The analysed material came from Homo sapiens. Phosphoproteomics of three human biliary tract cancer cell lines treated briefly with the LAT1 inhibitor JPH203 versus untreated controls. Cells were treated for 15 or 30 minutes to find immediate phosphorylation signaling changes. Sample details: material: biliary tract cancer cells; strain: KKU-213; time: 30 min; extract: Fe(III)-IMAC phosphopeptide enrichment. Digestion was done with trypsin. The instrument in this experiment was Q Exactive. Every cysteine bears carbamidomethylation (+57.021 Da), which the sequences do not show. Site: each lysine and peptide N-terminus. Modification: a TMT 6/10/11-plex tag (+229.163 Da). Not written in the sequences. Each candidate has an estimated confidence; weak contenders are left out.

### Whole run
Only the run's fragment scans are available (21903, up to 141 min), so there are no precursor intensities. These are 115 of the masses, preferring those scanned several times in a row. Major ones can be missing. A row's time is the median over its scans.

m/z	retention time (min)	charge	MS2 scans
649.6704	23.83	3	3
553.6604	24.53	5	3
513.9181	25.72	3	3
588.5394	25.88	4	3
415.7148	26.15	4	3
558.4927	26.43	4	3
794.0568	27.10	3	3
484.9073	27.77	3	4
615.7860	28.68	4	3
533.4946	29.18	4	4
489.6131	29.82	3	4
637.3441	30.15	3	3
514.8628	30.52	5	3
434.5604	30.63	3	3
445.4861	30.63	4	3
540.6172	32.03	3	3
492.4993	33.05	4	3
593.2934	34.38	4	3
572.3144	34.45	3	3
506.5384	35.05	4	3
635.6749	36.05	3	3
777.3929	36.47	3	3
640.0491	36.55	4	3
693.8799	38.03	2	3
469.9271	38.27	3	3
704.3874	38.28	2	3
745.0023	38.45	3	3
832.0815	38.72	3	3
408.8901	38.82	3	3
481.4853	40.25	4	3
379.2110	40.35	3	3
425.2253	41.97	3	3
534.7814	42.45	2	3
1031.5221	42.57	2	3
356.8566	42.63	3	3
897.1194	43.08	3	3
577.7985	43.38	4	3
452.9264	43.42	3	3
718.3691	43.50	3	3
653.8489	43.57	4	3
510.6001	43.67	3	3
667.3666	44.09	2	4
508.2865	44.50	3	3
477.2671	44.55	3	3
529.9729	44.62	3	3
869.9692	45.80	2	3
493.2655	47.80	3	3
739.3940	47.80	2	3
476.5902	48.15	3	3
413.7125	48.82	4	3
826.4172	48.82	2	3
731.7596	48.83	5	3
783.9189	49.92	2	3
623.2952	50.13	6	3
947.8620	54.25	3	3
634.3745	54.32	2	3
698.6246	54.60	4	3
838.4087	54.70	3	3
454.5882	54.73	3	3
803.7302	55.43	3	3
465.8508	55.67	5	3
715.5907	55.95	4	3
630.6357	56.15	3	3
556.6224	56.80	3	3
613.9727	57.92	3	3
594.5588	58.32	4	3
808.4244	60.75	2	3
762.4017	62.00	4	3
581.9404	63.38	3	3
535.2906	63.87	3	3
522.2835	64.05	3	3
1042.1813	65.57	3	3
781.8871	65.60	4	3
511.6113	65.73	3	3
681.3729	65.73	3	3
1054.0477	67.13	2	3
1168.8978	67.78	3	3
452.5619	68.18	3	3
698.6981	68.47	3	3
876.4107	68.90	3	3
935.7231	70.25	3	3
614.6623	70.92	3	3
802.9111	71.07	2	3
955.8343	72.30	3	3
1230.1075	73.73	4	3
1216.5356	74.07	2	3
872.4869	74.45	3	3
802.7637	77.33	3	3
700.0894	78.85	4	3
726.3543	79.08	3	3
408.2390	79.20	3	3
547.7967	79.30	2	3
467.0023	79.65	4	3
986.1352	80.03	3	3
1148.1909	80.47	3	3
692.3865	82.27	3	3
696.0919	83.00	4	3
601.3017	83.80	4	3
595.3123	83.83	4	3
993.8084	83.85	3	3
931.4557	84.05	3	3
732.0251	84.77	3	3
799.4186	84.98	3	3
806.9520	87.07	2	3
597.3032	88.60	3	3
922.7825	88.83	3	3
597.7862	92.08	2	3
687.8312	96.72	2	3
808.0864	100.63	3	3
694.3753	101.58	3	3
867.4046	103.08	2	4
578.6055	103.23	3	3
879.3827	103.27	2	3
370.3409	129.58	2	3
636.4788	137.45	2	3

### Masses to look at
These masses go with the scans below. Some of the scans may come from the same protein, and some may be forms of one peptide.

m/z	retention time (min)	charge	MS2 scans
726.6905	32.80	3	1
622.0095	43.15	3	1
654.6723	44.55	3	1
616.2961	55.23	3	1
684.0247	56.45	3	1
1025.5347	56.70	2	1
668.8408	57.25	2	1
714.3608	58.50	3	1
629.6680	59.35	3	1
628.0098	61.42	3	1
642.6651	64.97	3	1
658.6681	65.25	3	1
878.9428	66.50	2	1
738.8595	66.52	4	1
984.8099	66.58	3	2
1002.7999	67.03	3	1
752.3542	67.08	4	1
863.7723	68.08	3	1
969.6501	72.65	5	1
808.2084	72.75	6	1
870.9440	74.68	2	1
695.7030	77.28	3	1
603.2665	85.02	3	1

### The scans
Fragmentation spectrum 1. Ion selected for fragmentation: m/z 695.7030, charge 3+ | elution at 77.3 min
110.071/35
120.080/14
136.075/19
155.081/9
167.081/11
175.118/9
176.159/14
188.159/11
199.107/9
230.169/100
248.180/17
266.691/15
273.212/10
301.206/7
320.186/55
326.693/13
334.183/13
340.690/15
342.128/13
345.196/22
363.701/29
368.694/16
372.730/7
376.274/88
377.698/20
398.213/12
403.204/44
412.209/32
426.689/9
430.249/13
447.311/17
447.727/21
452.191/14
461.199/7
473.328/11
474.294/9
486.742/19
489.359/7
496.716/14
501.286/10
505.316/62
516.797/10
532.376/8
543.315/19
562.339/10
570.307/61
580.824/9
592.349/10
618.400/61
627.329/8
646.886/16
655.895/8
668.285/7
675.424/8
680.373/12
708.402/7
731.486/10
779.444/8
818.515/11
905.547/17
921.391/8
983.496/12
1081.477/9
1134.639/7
Assignment: AEAS[Phospho]PSSAAVSSLIEK [0.99]
Source protein: FYVE, RhoGEF and PH domain-containing protein 1 (FGD1, P98174)
Ions assigned: 230.169 whole tag, 376.274 y1, 505.316 y2, 618.400 y3, 570.307 b4-H3PO4, 905.547 y6, 430.249 b2, 983.496 b9-H3PO4, 818.515 y5, 731.486 y4, 273.212 a1, 501.286 b3, 1081.477 b9, 921.391 b7-H2O, 301.206 b1, 668.285 b4

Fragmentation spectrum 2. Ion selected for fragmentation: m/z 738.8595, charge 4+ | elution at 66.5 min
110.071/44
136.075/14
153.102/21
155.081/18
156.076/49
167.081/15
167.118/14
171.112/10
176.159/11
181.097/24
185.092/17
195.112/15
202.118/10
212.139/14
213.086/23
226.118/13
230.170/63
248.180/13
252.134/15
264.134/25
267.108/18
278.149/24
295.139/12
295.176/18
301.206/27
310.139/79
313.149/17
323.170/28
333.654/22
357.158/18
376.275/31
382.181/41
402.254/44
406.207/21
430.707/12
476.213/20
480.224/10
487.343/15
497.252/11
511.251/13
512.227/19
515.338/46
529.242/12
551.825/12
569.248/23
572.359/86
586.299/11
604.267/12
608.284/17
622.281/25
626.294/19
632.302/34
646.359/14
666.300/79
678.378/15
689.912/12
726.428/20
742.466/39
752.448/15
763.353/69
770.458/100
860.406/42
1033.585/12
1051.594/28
Assignment: ATLGPTPTT[Phospho]PPQPPDPSQPPPGPMQH [0.50]; or ATLGPTPT[Phospho]TPPQPPDPSQPPPGPMQH [0.20]; or ATLGPTPTTPPQPPDPS[Phospho]QPPPGPMQH [0.15]
Source protein: E3 ubiquitin-protein ligase PPP1R11 (PPP1R11, O60927)
Ions assigned under the best match: 770.458 b6, 572.359 b4, 666.300 y6, 310.139 internal-PPD, 763.353 y7, 230.170 whole tag, 156.076 y1, 515.338 b3, 110.071 immonium H, 402.254 b2, 860.406 y8, 382.181 y7(2+), 742.466 a6, 632.302 internal-PPQPPD, 1051.594 b9-H3PO4, 323.170 internal-PPQ, 301.206 b1, 622.281 internal-PPDPSQ, 213.086 internal-PD, 569.248 y5, 333.654 y6(2+), 512.227 y4, 357.158 internal-PMQ, 267.108 y2-NH3, 155.081 internal-GP, 608.284 internal-PPGPMQ, 313.149 internal-PSQ, 185.092 internal-PS, 487.343 a3, 252.134 internal-PPG, 195.112 internal-PP, 167.081 internal-PS-H2O, 752.448 b6-H2O, 167.118 internal-PP-CO, 226.118 internal-PQ, 430.707 y8(2+), 529.242 y10-H2O(2+), 295.139 internal-PSQ-H2O, 171.112 internal-LG, 480.224 internal-PPGPM

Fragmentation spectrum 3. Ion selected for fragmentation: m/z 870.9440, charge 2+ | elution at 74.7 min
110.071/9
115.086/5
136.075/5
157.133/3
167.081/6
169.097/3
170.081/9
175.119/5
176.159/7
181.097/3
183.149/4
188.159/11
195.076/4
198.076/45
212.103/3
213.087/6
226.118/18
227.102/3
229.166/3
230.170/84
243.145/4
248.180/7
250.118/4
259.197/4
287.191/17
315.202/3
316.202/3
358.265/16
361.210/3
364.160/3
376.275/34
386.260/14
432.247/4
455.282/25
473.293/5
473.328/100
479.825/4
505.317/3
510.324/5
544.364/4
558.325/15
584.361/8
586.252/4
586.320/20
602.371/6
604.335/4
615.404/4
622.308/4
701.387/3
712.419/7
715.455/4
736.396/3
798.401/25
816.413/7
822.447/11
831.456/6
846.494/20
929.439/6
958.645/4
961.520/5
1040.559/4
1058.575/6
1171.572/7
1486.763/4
Assignment: GVS[Phospho]MPNMLEPK [0.99]
Source protein: Actin-binding LIM protein 1 (ABLIM1, O14639)
Ions assigned: 473.328 y2, 230.170 whole tag, 376.275 y1, 455.282 b3-H3PO4, 586.320 b4-H3PO4, 846.494 y5, 287.191 b1, 358.265 a2, 386.260 b2, 584.361 y3-H2O, 602.371 y3, 259.197 a1, 1040.559 y7-NH3, 715.455 y4

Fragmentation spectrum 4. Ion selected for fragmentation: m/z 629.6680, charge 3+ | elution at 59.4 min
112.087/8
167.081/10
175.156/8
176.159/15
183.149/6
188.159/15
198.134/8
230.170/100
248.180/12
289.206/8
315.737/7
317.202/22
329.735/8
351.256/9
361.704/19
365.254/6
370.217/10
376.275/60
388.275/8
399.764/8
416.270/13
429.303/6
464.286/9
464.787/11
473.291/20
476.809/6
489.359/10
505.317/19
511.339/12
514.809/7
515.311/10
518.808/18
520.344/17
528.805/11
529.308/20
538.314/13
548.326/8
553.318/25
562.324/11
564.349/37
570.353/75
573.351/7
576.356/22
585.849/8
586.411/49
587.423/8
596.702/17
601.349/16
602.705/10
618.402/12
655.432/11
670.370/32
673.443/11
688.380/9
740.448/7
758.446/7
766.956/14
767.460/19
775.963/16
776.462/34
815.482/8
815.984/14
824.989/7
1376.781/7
Assignment: SVGQS[Phospho]PLRS[Phospho]PLK [0.99]
Source protein: Bridge-like lipid transfer protein family member 1 (BLTP1, Q2LD37)
Ions assigned: 230.170 whole tag, 376.275 y1, 586.411 y3, 670.370 b5-H3PO4, 317.202 b1, 473.291 b3, 518.808 b8-H3PO4(2+), 601.349 b4, 416.270 b2, 511.339 y7-H3PO4(2+), 655.432 y4-H3PO4, 489.359 y2, 388.275 a2, 289.206 a1, 112.087 immonium R-NH3, 573.351 a4

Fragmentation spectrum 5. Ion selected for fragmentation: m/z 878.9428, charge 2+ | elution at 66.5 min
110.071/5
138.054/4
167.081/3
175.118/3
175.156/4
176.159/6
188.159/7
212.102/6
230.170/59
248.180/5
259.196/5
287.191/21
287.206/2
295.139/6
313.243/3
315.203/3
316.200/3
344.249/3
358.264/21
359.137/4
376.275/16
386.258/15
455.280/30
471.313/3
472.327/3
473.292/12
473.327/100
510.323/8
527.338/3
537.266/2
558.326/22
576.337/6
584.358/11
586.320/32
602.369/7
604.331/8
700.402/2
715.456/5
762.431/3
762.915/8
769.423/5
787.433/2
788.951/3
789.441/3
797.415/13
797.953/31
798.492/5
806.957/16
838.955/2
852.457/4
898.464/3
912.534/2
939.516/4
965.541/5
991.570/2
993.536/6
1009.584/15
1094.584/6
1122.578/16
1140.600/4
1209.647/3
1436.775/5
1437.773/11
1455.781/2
Relative to scan 3, the neutral mass is about 16.00 Da heavier. Shared peaks include that scan's b1, b2, y1, y2, y3 and y4.
Assignment: GVS[Phospho]MPNM[Oxidation]LEPK [0.99]
Source protein: Actin-binding LIM protein 1 (ABLIM1, O14639)
Ions assigned: 473.327 y2, 230.170 whole tag, 586.320 b4-H3PO4, 455.280 b3-H3PO4, 358.264 a2, 287.191 b1, 376.275 y1, 386.258 b2, 1009.584 y7-CH4SO, 797.415 b6-H3PO4, 584.358 y3-H2O, 602.369 y3, 212.102 internal-PN, 798.492 y5-CH4SO, 715.456 y4, 259.196 a1, 359.137 internal-PNM[Oxidation], 912.534 y6-CH4SO

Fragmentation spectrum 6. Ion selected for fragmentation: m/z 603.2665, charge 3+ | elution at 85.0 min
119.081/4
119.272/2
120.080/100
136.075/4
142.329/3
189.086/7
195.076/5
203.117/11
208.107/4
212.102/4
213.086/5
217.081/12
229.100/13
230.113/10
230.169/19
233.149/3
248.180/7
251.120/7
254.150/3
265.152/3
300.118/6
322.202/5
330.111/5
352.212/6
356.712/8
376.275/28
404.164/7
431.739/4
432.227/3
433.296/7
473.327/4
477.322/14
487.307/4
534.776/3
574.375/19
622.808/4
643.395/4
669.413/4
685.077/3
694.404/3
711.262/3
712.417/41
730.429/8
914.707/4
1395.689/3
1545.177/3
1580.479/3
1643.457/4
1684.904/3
Assignment: not identified

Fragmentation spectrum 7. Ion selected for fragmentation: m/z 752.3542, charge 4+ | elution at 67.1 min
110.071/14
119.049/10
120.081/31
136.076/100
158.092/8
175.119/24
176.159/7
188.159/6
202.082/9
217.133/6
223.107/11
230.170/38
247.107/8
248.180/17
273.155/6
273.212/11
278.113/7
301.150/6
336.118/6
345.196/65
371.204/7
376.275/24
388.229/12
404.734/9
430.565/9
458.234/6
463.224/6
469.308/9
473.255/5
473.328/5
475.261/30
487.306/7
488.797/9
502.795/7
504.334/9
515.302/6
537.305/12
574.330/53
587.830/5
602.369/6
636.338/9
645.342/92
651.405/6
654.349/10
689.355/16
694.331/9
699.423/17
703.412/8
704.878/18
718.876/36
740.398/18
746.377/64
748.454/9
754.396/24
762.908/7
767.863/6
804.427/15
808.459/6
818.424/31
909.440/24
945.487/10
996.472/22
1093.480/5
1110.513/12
Assignment: N[Deamidated]GLHRPVS[Phospho]TDFAQYNSYGDVSGGVR [0.90]
Source protein: Actin-binding LIM protein 1 (ABLIM1, O14639)
Ions assigned: 136.076 immonium Y, 645.342 b10-H3PO4(2+), 345.196 b1, 746.377 y8, 574.330 y6, 230.170 whole tag, 718.876 b11-H3PO4(2+), 818.424 b13-H3PO4(2+), 120.081 immonium F, 475.261 y5, 175.119 y1, 754.396 b12-H3PO4(2+), 909.440 y9, 996.472 y10, 689.355 y7, 110.071 immonium H, 537.305 b8-H3PO4(2+), 388.229 y4, 1110.513 y11, 694.331 b10(2+), 404.734 b5(2+), 202.082 internal-NS, 158.092 y1-NH3, 502.795 b7(2+), 371.204 y4-NH3, 487.306 a3, 278.113 internal-YN, 808.459 b5, 767.863 b11(2+), 301.150 internal-VSGG, 515.302 b3, 458.234 y5-NH3, 463.224 b10(3+), 336.118 internal-YGD, 587.830 b9-H3PO4(2+), 1093.480 y11-NH3

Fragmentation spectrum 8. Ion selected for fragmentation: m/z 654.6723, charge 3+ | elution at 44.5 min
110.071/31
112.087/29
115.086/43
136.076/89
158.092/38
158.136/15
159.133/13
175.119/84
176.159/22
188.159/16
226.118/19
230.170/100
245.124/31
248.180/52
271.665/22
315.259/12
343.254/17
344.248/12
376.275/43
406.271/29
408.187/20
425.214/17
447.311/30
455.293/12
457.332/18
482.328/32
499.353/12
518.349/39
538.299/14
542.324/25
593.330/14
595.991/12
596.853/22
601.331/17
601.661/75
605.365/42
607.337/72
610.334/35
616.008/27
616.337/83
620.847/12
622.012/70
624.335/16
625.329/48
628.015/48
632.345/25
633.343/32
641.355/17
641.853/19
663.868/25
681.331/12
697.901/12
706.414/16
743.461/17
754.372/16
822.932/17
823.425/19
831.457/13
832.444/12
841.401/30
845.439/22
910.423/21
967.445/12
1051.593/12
Assignment: LRPTRTS[Phospho]SESIYSR [0.65]; or LRPTRTSS[Phospho]ESIYSR [0.15]; or LRPTRT[Phospho]SSESIYSR [0.10]; or LRPT[Phospho]RTSSESIYSR [0.05]
Source protein: Actin-binding LIM protein 1 (ABLIM1, O14639)
Ions assigned under the best match: 230.170 whole tag, 136.076 immonium Y, 175.119 y1, 622.012 precursor-H3PO4(3+), 625.329 y5, 158.092 y1-NH3, 482.328 b2-NH3, 245.124 y2-NH3, 841.401 y7, 112.087 immonium R-NH3, 663.868 b10-H3PO4(2+), 910.423 y8-H3PO4, 408.187 y3-NH3, 343.254 b1, 425.214 y3, 754.372 y6, 538.299 y4, 315.259 a1, 499.353 b2

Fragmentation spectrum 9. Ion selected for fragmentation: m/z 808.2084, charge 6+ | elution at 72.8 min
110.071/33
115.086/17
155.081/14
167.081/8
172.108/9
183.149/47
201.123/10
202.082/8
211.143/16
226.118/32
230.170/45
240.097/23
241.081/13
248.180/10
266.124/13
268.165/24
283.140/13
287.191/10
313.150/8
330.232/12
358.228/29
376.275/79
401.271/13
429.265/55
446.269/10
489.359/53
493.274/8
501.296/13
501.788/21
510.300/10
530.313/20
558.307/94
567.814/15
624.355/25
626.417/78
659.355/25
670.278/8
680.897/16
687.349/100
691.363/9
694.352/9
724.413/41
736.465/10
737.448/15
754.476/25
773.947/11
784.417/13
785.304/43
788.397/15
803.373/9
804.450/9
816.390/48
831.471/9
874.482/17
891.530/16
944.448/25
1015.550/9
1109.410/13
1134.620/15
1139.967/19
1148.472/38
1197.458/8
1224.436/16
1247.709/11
Assignment: GAAEEEQQDS[Phospho]GS[Phospho]EPRGDEDDIPLGPQSNVSLLDQHQHLK [0.98]
Source protein: Probable ATP-dependent RNA helicase DDX41 (DDX41, Q9UJV9)
Ions assigned: 687.349 b5, 558.307 b4, 376.275 y1, 626.417 y3, 429.265 b3, 489.359 y2, 816.390 b6, 183.149 internal-IP-CO, 230.170 whole tag, 724.413 y10(2+), 110.071 immonium H, 226.118 internal-PQ, 358.228 b2, 944.448 b7, 659.355 a5, 754.476 y4, 624.355 y8(2+), 268.165 internal-PLG, 501.788 y6-NH3(2+), 530.313 a4, 874.482 y13(2+), 211.143 internal-IP, 891.530 y5, 680.897 y9(2+), 788.397 a6, 567.814 y7(2+), 1134.620 y7, 737.448 y4-NH3, 155.081 internal-GP, 283.140 internal-GPQ, 266.124 internal-QH, 401.271 a3, 330.232 a2, 773.947 y11(2+), 1247.709 y8, 510.300 y6(2+), 736.465 y4-H2O, 201.123 internal-SL, 287.191 b1, 446.269 y5(2+), 1015.550 y16(2+), 493.274 internal-PLGPQ, 1197.458 b20-H3PO4(2+), 313.150 internal-PQS, 670.278 internal-PRGDED, 202.082 internal-SN

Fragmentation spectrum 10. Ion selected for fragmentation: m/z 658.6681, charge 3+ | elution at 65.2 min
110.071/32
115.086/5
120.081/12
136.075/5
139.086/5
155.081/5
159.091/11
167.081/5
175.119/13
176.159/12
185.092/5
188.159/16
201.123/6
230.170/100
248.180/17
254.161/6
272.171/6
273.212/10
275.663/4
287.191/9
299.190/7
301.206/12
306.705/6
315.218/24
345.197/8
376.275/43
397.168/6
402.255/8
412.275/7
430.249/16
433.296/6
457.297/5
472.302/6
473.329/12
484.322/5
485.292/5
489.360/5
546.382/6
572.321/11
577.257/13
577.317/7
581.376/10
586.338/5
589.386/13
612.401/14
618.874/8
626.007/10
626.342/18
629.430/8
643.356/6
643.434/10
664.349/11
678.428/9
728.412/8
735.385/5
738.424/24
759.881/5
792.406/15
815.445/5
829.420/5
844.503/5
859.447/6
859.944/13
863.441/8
Assignment: AEFSAGAWS[Phospho]EPRK [0.99]
Source protein: ADP-ribosylation factor-like protein 6-interacting protein 6 (ARL6IP6, Q8N6S5)
Ions assigned: 230.170 whole tag, 376.275 y1, 315.218 y3(2+), 626.342 precursor-H3PO4(3+) 13C, 430.249 b2, 792.406 b6, 612.401 y3-NH3, 120.081 immonium F, 301.206 b1, 159.091 immonium W, 664.349 b4, 626.007 precursor-H3PO4(3+), 273.212 a1, 629.430 y3, 863.441 b7, 402.255 a2, 577.317 b3, 306.705 y3-NH3(2+), 735.385 b5

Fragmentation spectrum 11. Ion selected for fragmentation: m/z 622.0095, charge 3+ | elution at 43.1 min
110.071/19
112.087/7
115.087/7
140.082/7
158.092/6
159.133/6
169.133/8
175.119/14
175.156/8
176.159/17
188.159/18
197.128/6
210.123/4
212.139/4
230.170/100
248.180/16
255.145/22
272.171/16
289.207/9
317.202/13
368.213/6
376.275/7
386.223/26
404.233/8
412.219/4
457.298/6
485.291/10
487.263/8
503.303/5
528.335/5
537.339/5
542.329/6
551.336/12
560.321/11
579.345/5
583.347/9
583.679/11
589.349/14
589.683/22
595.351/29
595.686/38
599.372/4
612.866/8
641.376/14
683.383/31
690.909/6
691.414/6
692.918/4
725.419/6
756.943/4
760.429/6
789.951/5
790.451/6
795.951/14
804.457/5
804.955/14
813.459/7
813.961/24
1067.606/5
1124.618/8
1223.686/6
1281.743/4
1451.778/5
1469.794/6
Assignment: SSVGPS[Phospho]KPVSQPR [0.65]; or SS[Phospho]VGPSKPVSQPR [0.30]
Source protein: Spindlin-1 (SPIN1, Q9Y657)
Ions assigned under the best match: 230.170 whole tag, 683.383 y6, 386.223 b2-H2O, 255.145 y2-NH3, 589.683 precursor-H3PO4(3+) 13C, 272.171 y2, 175.119 y1, 589.349 precursor-H3PO4(3+), 317.202 b1, 560.321 b4, 485.291 b3-H2O, 289.207 a1, 487.263 y4, 404.233 b2, 112.087 immonium R-NH3, 158.092 y1-NH3, 542.329 b7-H3PO4(2+), 725.419 y12-H3PO4(2+), 503.303 b3, 412.219 internal-PVSQ

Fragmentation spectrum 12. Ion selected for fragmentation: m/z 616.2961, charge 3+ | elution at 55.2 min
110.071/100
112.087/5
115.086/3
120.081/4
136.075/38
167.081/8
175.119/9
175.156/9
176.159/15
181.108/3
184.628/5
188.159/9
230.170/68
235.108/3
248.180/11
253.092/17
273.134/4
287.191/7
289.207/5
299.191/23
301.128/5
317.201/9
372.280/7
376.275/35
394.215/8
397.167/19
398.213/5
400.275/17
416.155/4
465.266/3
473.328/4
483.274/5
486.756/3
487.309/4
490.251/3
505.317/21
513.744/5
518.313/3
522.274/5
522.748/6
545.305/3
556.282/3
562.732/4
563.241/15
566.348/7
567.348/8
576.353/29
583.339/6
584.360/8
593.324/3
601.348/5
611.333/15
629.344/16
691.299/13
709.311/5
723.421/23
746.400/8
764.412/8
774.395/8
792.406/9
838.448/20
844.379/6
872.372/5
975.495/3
Assignment: S[Phospho]PSQYHDFAEK [0.99]
Source protein: Transcription factor 20 (TCF20, Q9UGU0)
Ions assigned: 110.071 immonium H, 230.170 whole tag, 136.075 immonium Y, 376.275 y1, 576.353 y3, 723.421 y4, 505.317 y2, 838.448 y5, 397.167 b1, 253.092 internal-HD, 563.241 b3-H2O, 611.333 b4-H3PO4, 691.299 b4-H2O, 774.395 b5-H3PO4, 844.379 a5, 483.274 b3-H3PO4, 709.311 b4, 872.372 b5, 301.128 internal-YH, 513.744 b7-H3PO4(2+), 273.134 internal-YH-CO, 562.732 b7(2+), 416.155 internal-YHD, 120.081 immonium F, 487.309 y2-H2O

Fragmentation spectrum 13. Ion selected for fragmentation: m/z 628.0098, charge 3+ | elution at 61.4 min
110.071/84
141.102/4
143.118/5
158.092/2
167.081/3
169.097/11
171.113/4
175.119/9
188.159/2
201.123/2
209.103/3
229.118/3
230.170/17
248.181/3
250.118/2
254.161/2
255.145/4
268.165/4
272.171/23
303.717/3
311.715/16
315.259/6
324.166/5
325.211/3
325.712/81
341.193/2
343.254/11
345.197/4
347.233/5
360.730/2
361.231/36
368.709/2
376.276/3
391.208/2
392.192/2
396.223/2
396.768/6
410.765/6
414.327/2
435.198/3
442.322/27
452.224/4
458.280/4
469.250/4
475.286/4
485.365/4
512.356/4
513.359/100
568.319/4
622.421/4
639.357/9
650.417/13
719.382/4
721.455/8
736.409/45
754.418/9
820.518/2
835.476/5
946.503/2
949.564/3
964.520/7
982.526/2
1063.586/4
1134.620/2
Assignment: IVAHAVEVPAVQS[Phospho]PR [0.99]
Source protein: Sororin (CDCA5, Q96FF9)
Ions assigned: 513.359 b3, 110.071 immonium H, 325.712 b4(2+), 736.409 y7-H3PO4, 361.231 b5(2+), 442.322 b2, 272.171 y2, 230.170 whole tag, 650.417 b4, 169.097 internal-PA, 343.254 b1, 639.357 y6-H3PO4, 175.119 y1, 721.455 b5, 964.520 y9-H3PO4, 410.765 b6(2+), 315.259 a1, 835.476 y8-H3PO4, 143.118 internal-VA-CO, 568.319 y5-H3PO4, 268.165 internal-VPA, 141.102 internal-PA-CO, 485.365 a3, 475.286 b7(2+), 622.421 a4, 255.145 y2-NH3, 171.113 internal-VA, 1063.586 y10-H3PO4, 469.250 y4-H3PO4, 209.103 internal-AH, 229.118 internal-VE, 949.564 b7, 414.327 a2, 341.193 y3-H3PO4, 396.223 internal-PAVQ, 1134.620 y11-H3PO4, 201.123 internal-VE-CO, 820.518 b6, 368.709 y7-H3PO4(2+), 158.092 y1-NH3, 254.161 y2-H2O

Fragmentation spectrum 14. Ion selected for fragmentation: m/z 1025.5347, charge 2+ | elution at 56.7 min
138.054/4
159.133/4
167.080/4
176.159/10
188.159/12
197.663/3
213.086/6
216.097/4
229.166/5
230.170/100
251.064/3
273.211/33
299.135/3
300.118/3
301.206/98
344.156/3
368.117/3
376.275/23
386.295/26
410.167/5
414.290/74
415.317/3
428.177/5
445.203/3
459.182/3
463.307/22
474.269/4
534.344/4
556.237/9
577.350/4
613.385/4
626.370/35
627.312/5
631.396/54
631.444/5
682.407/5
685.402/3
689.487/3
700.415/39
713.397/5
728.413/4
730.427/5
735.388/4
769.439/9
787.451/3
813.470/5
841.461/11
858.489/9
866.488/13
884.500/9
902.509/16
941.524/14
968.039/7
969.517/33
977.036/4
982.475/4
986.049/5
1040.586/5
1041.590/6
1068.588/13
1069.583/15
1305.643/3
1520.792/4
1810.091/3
Assignment: ALPDSQQVPSS[Phospho]PASK [0.90]; or ALPDSQQVPS[Phospho]SPASK [0.05]
Source protein: Regulator of G-protein signaling 12 (RGS12, O14924)
Ions assigned under the best match: 230.170 whole tag, 301.206 b1, 414.290 b2, 631.396 y4, 700.415 y5-H3PO4, 626.370 b4, 969.517 b7, 273.211 a1, 386.295 a2, 376.275 y1, 463.307 y2, 1069.583 b8 13C, 941.524 a7, 1068.588 b8, 841.461 b6, 556.237 internal-PDSQQ, 884.500 y7-H3PO4, 213.086 internal-PD, 813.470 a6, 1040.586 a8, 713.397 b5, 428.177 internal-PDSQ, 216.097 internal-SQ, 613.385 y4-H2O, 534.344 y3, 982.475 y7, 787.451 y6-H3PO4, 344.156 internal-SQQ, 685.402 a5, 300.118 internal-PDS, 459.182 internal-DSQQ

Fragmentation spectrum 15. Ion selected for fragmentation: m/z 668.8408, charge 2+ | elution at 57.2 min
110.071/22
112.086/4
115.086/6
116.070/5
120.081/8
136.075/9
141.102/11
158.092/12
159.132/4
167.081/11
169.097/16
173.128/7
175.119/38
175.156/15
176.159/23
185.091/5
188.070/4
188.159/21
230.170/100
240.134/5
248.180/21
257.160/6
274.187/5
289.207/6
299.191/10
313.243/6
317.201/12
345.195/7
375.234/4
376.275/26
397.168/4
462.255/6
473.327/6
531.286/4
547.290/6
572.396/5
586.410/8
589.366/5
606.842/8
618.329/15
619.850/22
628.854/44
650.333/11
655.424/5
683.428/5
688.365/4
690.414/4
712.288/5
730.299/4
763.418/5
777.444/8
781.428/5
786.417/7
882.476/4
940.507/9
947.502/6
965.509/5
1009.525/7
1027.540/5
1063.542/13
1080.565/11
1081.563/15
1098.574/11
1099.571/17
Assignment: S[Phospho]YSTLTTVR [0.99]
Source protein: Nectin-4 (NECTIN4, Q96NY8)
Ions assigned: 230.170 whole tag, 175.119 y1, 619.850 precursor-H3PO4(2+), 158.092 y1-NH3, 650.333 b4-H3PO4, 940.507 y8, 136.075 immonium Y, 777.444 y7, 257.160 y2-NH3, 462.255 b2-H3PO4, 763.418 b5-H3PO4, 589.366 y5, 965.509 b7-H3PO4, 274.187 y2, 397.168 b1, 730.299 b4-H2O, 112.086 immonium R-NH3, 375.234 y3, 690.414 y6

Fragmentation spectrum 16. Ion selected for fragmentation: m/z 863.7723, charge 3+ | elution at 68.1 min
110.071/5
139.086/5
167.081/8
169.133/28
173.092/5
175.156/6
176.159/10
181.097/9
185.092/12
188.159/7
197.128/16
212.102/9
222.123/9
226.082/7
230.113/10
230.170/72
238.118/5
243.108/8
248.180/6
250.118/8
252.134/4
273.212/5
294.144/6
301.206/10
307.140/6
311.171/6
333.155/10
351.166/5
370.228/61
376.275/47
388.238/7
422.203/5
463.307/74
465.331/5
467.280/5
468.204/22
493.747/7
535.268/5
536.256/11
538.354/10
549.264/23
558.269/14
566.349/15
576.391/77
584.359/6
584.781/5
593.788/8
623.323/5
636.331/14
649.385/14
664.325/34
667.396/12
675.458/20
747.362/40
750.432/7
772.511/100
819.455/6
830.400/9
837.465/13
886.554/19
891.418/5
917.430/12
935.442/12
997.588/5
Assignment: AS[Phospho]PVTTS[Phospho]PTAATTQNPVLSK [0.80]; or AS[Phospho]PVTT[Phospho]SPTAATTQNPVLSK [0.15]
Source protein: Isoform 3 of Ligand-dependent corepressor (LCOR, Q96JN0-3) (or a close relative)
Ions assigned under the best match: 772.511 y5, 576.391 y3, 463.307 y2, 230.170 whole tag, 370.228 b2-H3PO4, 376.275 y1, 747.362 b5-H2O, 664.325 b4, 169.133 internal-PV-CO, 468.204 b2, 675.458 y4, 886.554 y6, 197.128 internal-PV, 566.349 b4-H3PO4, 636.331 a4, 935.442 b7-H3PO4, 667.396 b5-H3PO4, 301.206 b1, 230.113 internal-TQ, 212.102 internal-NP, 243.108 internal-QN, 311.171 internal-NPV, 273.212 a1, 173.092 internal-TA, 467.280 b3-H3PO4, 997.588 y7-NH3

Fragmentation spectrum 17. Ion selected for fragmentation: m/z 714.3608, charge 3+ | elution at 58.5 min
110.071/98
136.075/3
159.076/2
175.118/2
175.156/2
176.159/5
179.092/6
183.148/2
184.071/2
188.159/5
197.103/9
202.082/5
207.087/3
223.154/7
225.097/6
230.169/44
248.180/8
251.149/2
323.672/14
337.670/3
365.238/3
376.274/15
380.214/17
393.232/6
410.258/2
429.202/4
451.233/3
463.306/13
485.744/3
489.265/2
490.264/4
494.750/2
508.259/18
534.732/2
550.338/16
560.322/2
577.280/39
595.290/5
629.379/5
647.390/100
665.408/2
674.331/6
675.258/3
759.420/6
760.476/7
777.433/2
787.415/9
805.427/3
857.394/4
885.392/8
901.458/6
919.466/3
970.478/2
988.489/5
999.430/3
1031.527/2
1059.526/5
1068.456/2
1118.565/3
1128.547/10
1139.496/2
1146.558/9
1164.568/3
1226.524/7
Assignment: YDS[Phospho]PINSASHIPSSK [0.99]
Source protein: Actin-binding LIM protein 1 (ABLIM1, O14639)
Ions assigned: 647.390 y4, 110.071 immonium H, 230.169 whole tag, 577.280 b3-H3PO4, 508.259 b2, 550.338 y3, 376.274 y1, 463.306 y2, 197.103 internal-SH-CO, 1146.558 b9-H3PO4, 787.415 b5-H3PO4, 885.392 b5, 760.476 y5, 223.154 y2-H2O(2+), 1226.524 b9-H2O, 674.331 b4-H3PO4, 225.097 internal-SH, 393.232 b1, 901.458 b6-H3PO4, 202.082 internal-NS, 629.379 y4-H2O, 1059.526 b8-H3PO4, 988.489 b7-H3PO4, 857.394 a5, 136.075 immonium Y, 999.430 b6, 675.258 b3, 365.238 a1, 207.087 internal-SH-H2O, 251.149 internal-HI, 1068.456 b7-H2O, 1139.496 b8-H2O, 184.071 internal-NS-H2O, 159.076 internal-SA

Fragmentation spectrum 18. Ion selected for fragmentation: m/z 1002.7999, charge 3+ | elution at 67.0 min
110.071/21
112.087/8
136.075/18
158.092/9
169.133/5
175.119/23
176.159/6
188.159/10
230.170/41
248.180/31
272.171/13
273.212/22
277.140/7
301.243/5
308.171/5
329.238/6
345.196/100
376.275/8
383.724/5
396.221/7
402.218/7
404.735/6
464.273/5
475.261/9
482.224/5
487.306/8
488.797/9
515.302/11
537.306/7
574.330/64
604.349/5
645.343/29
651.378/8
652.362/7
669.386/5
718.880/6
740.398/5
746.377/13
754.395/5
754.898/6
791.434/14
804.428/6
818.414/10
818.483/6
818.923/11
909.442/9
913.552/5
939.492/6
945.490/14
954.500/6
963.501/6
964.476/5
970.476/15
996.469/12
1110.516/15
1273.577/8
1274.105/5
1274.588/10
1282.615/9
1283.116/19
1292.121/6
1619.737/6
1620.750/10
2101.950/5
The same neutral mass as scan 7, at another charge and at about the same time. Recurring here: that scan's b5(2+), y1, y5, y6, y8, y9, y10 and y11.
Assignment: N[Deamidated]GLHRPVS[Phospho]TDFAQYNSYGDVSGGVR [0.90]
Source protein: Actin-binding LIM protein 1 (ABLIM1, O14639)
Ions assigned: 345.196 b1, 574.330 y6, 230.170 whole tag, 645.343 b10-H3PO4(2+), 175.119 y1, 110.071 immonium H, 1283.116 y24-H3PO4(2+) 13C, 136.075 immonium Y, 1110.516 y11, 791.434 b5-NH3, 746.377 y8, 996.469 y10, 515.302 b3, 1274.588 y12 13C, 1620.750 y15 13C, 475.261 y5, 158.092 y1-NH3, 909.442 y9, 1282.615 y24-H3PO4(2+), 487.306 a3, 1273.577 y12, 112.087 immonium R-NH3, 402.218 b2, 396.221 b5-NH3(2+), 652.362 b4, 537.306 b8-H3PO4(2+), 718.880 b11-H3PO4(2+), 404.735 b5(2+), 754.898 b12-H3PO4(2+) 13C, 1619.737 y15, 754.395 b12-H3PO4(2+), 464.273 internal-GLHR, 308.171 internal-GLH

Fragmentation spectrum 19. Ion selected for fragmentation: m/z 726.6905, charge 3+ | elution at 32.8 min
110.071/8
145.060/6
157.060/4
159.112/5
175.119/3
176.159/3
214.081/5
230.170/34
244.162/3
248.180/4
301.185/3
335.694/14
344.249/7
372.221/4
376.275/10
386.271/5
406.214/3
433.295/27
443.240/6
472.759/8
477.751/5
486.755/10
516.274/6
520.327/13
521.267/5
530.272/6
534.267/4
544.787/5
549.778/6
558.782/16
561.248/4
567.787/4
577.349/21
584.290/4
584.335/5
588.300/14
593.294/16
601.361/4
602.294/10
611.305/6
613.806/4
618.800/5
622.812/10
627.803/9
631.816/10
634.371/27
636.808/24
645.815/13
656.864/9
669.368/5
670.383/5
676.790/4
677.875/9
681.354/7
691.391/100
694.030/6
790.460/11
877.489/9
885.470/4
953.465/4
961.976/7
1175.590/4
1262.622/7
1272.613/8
Assignment: RTNS[Phospho]TGGSSGSSVGGGSGK [0.98]
Source protein: ELKS/Rab6-interacting/CAST family member 1 (ERC1, Q8IUD2)
Ions assigned: 691.391 y6, 230.170 whole tag, 634.371 y5, 433.295 y2, 577.349 y4, 558.782 b10-H3PO4(2+), 335.694 b4-H3PO4(2+), 645.815 b12-H3PO4(2+), 520.327 y3, 790.460 y7, 376.275 y1, 602.294 b11-H3PO4(2+), 486.755 b8-H3PO4(2+), 877.489 y8, 145.060 internal-GS, 694.030 precursor-H3PO4(3+), 443.240 b7-H3PO4(2+), 530.272 b9-H3PO4(2+), 670.383 b4-H3PO4, 386.271 b1, 584.335 b3-NH3, 885.470 b7-H3PO4, 601.361 b3, 244.162 b2(2+), 301.185 b3(2+)

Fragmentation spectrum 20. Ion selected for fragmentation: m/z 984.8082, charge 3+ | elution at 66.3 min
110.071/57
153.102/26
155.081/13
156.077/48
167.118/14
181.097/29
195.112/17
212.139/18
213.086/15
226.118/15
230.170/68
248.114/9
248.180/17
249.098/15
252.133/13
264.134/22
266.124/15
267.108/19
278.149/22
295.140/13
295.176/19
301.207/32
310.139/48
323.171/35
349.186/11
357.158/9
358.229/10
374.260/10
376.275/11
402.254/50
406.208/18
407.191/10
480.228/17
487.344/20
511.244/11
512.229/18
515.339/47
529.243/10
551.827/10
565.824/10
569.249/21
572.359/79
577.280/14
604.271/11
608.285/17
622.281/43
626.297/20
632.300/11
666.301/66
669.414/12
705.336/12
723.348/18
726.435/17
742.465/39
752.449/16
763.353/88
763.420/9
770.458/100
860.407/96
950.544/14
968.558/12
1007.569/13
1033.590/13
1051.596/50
Assignment: ATLGPTPTT[Phospho]PPQPPDPSQPPPGPMQH [0.80]; or ATLGPTPTTPPQPPDPS[Phospho]QPPPGPMQH [0.10]
Source protein: E3 ubiquitin-protein ligase PPP1R11 (PPP1R11, O60927)
Ions assigned under the best match: 770.458 b6, 860.407 y8, 763.353 y7, 572.359 b4, 230.170 whole tag, 666.301 y6, 110.071 immonium H, 402.254 b2, 1051.596 b9-H3PO4, 156.077 y1, 310.139 internal-PPD, 515.339 b3, 622.281 internal-PPDPSQ, 742.465 a6, 323.171 internal-PPQ, 301.207 b1, 569.249 y5, 487.344 a3, 267.108 y2-NH3, 512.229 y4, 608.285 internal-PPGPMQ, 195.112 internal-PP, 480.228 internal-PPGPM, 752.449 b6-H2O, 226.118 internal-PQ, 213.086 internal-PD, 266.124 y2-H2O, 950.544 b8-H2O, 167.118 internal-PP-CO, 577.280 internal-PPPGPM, 155.081 internal-GP, 252.133 internal-PPG, 669.414 b5, 968.558 b8, 349.186 internal-PPPG, 632.300 internal-PPQPPD, 374.260 a2, 407.191 internal-PPDP, 529.243 y10-H2O(2+), 357.158 internal-PMQ

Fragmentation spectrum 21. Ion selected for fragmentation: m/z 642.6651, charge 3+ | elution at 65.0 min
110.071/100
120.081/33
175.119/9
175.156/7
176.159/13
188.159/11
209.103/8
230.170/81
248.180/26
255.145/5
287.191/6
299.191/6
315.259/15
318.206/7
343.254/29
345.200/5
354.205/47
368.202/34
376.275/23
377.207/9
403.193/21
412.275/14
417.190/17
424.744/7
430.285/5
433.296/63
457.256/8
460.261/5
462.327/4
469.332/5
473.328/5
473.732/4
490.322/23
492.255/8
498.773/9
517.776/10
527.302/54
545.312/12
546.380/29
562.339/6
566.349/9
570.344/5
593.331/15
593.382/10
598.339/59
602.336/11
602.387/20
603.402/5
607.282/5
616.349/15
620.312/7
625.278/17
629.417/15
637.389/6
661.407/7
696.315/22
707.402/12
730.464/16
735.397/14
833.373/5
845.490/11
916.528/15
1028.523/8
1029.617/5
Assignment: IS[Phospho]DAHLADTM[Oxidation]IGK [0.99]
Source protein: Spindlin-1 (SPIN1, Q9Y657)
Ions assigned: 110.071 immonium H, 230.170 whole tag, 433.296 y2, 598.339 b4-H3PO4, 527.302 b3-H3PO4, 368.202 b5-H3PO4(2+), 343.254 b1, 546.380 y3, 376.275 y1, 696.315 b4, 417.190 b5(2+), 625.278 b3, 730.464 y5-CH4SO, 315.259 a1, 916.528 y7-CH4SO, 629.417 y4-CH4SO, 735.397 b5-H3PO4, 412.275 b2-H3PO4, 845.490 y6-CH4SO, 517.776 b8-H3PO4(2+), 209.103 internal-AH, 424.744 b6-H3PO4(2+), 1029.617 y8-CH4SO, 833.373 b5, 460.261 b7-H3PO4(2+), 473.732 b6(2+)

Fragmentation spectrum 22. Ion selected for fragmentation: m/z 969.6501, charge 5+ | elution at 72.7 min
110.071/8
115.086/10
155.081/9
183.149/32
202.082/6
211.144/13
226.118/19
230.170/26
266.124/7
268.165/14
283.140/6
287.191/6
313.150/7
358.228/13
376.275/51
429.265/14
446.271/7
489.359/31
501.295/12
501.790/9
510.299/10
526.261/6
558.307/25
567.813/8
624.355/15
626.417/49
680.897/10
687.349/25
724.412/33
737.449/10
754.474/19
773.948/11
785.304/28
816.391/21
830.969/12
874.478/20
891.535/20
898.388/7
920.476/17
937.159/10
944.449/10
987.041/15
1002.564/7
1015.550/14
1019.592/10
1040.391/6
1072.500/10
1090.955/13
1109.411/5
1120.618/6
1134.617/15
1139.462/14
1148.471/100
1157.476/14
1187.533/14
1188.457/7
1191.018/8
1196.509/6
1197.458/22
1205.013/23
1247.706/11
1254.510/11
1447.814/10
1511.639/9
The same neutral mass as scan 9, in a different charge state and at about the same time. The peaks in common include that scan's y7(2+), y8, y8(2+), y9(2+), y10(2+), y11(2+), y13(2+) and y16(2+).
Assignment: GAAEEEQQDS[Phospho]GS[Phospho]EPRGDEDDIPLGPQSNVSLLDQHQHLK [0.98]
Source protein: Probable ATP-dependent RNA helicase DDX41 (DDX41, Q9UJV9)
Ions assigned: 376.275 y1, 626.417 y3, 724.412 y10(2+), 183.149 internal-IP-CO, 489.359 y2, 230.170 whole tag, 687.349 b5, 558.307 b4, 1197.458 b20-H3PO4(2+), 816.391 b6, 891.535 y5, 874.478 y13(2+), 754.474 y4, 226.118 internal-PQ, 1134.617 y7, 624.355 y8(2+), 987.041 y15(2+), 429.265 b3, 1187.533 b9, 268.165 internal-PLG, 1015.550 y16(2+), 211.144 internal-IP, 358.228 b2, 830.969 y12(2+), 1247.706 y8, 773.948 y11(2+), 737.449 y4-NH3, 1019.592 y6, 1072.500 b8, 680.897 y9(2+), 1447.814 y10, 944.449 b7, 510.299 y6(2+), 155.081 internal-GP, 501.790 y6-NH3(2+), 110.071 immonium H, 567.813 y7(2+), 266.124 internal-QH, 313.150 internal-PQS, 446.271 y5(2+), 1002.564 y6-NH3, 1120.618 y18(2+), 526.261 internal-PQSNV, 283.140 internal-GPQ, 287.191 b1, 202.082 internal-SN

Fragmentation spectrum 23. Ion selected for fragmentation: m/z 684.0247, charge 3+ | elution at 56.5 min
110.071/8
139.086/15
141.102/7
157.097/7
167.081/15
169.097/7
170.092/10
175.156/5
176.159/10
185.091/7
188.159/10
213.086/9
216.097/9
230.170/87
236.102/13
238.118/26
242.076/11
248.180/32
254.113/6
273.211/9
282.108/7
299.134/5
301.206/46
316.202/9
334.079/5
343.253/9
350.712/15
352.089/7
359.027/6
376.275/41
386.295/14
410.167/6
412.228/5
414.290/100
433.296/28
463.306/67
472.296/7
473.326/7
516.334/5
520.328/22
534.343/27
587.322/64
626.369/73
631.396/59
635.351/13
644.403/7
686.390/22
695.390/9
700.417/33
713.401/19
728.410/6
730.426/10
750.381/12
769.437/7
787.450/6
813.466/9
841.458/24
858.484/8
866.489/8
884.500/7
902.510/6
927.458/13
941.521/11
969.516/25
The same neutral mass as scan 14, at another charge and at about the same time. Recurring here: that scan's b4, b5, b6, b7, y1, y2, y3 and y4.
Assignment: ALPDSQQVPSS[Phospho]PASK [0.95]
Source protein: Regulator of G-protein signaling 12 (RGS12, O14924)
Ions assigned: 414.290 b2, 230.170 whole tag, 626.369 b4, 463.306 y2, 631.396 y4, 301.206 b1, 376.275 y1, 700.417 y5-H3PO4, 534.343 y3, 969.516 b7, 841.458 b6, 713.401 b5, 167.081 internal-PS-H2O, 350.712 y5-H3PO4(2+), 386.295 a2, 941.521 a7, 813.466 a6, 695.390 b5-H2O, 216.097 internal-SQ, 273.211 a1, 213.086 internal-PD, 316.202 y4(2+), 884.500 y7-H3PO4, 141.102 internal-PA-CO, 169.097 internal-PA, 157.097 internal-PS-CO, 185.091 internal-PS, 352.089 internal-PSS[Phospho], 787.450 y6-H3PO4, 334.079 internal-PSS[Phospho]-H2O, 516.334 y3-H2O

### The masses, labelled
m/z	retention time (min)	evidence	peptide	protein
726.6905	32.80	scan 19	RTNS[Phospho]TGGSSGSSVGGGSGK	ERC1
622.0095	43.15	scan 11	SSVGPS[Phospho]KPVSQPR (site uncertain)	SPIN1
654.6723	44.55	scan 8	LRPTRTS[Phospho]SESIYSR (site uncertain)	ABLIM1
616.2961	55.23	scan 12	S[Phospho]PSQYHDFAEK	TCF20
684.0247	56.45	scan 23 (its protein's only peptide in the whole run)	ALPDSQQVPSS[Phospho]PASK	RGS12 (rests on one peptide)
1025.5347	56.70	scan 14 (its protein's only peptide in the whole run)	ALPDSQQVPSS[Phospho]PASK (site uncertain)	RGS12 (rests on one peptide)
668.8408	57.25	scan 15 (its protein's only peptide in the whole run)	S[Phospho]YSTLTTVR	NECTIN4 (rests on one peptide)
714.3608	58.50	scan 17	YDS[Phospho]PINSASHIPSSK	ABLIM1
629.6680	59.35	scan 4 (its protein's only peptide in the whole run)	SVGQS[Phospho]PLRS[Phospho]PLK	BLTP1 (rests on one peptide)
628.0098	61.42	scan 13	IVAHAVEVPAVQS[Phospho]PR	CDCA5
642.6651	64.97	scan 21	IS[Phospho]DAHLADTM[Oxidation]IGK	SPIN1
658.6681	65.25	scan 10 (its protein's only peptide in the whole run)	AEFSAGAWS[Phospho]EPRK	ARL6IP6 (rests on one peptide)
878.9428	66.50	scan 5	GVS[Phospho]MPNM[Oxidation]LEPK	ABLIM1
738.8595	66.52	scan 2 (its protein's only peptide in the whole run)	ATLGPTPTT[Phospho]PPQPPDPSQPPPGPMQH (site uncertain)	PPP1R11 (rests on one peptide)
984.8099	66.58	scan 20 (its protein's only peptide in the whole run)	ATLGPTPTT[Phospho]PPQPPDPSQPPPGPMQH (site uncertain)	PPP1R11 (rests on one peptide)
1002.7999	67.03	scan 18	N[Deamidated]GLHRPVS[Phospho]TDFAQYNSYGDVSGGVR	ABLIM1
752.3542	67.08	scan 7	N[Deamidated]GLHRPVS[Phospho]TDFAQYNSYGDVSGGVR	ABLIM1
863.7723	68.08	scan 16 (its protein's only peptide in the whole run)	AS[Phospho]PVTTS[Phospho]PTAATTQNPVLSK (site uncertain)	LCOR (or a close relative) (rests on one peptide)
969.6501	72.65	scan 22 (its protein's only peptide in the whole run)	GAAEEEQQDS[Phospho]GS[Phospho]EPRGDEDDIPLGPQSNVSLLDQHQHLK	DDX41 (rests on one peptide)
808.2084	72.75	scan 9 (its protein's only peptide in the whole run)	GAAEEEQQDS[Phospho]GS[Phospho]EPRGDEDDIPLGPQSNVSLLDQHQHLK	DDX41 (rests on one peptide)
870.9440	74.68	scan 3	GVS[Phospho]MPNMLEPK	ABLIM1
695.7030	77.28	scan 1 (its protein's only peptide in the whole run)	AEAS[Phospho]PSSAAVSSLIEK	FGD1 (rests on one peptide)
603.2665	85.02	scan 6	unassigned	-

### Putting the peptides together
- Scans 3, 5, 7, 8, 17 and 18: 4 peptides of Actin-binding LIM protein 1 (ABLIM1, O14639). These scans cover residues 346-359, 638-652, 662-686 and 704-714 of its 778 residues.
- Scans 11 and 21: 2 peptides of Spindlin-1 (SPIN1, Q9Y657). These scans cover residues 38-50 and 123-135 of its 262 residues.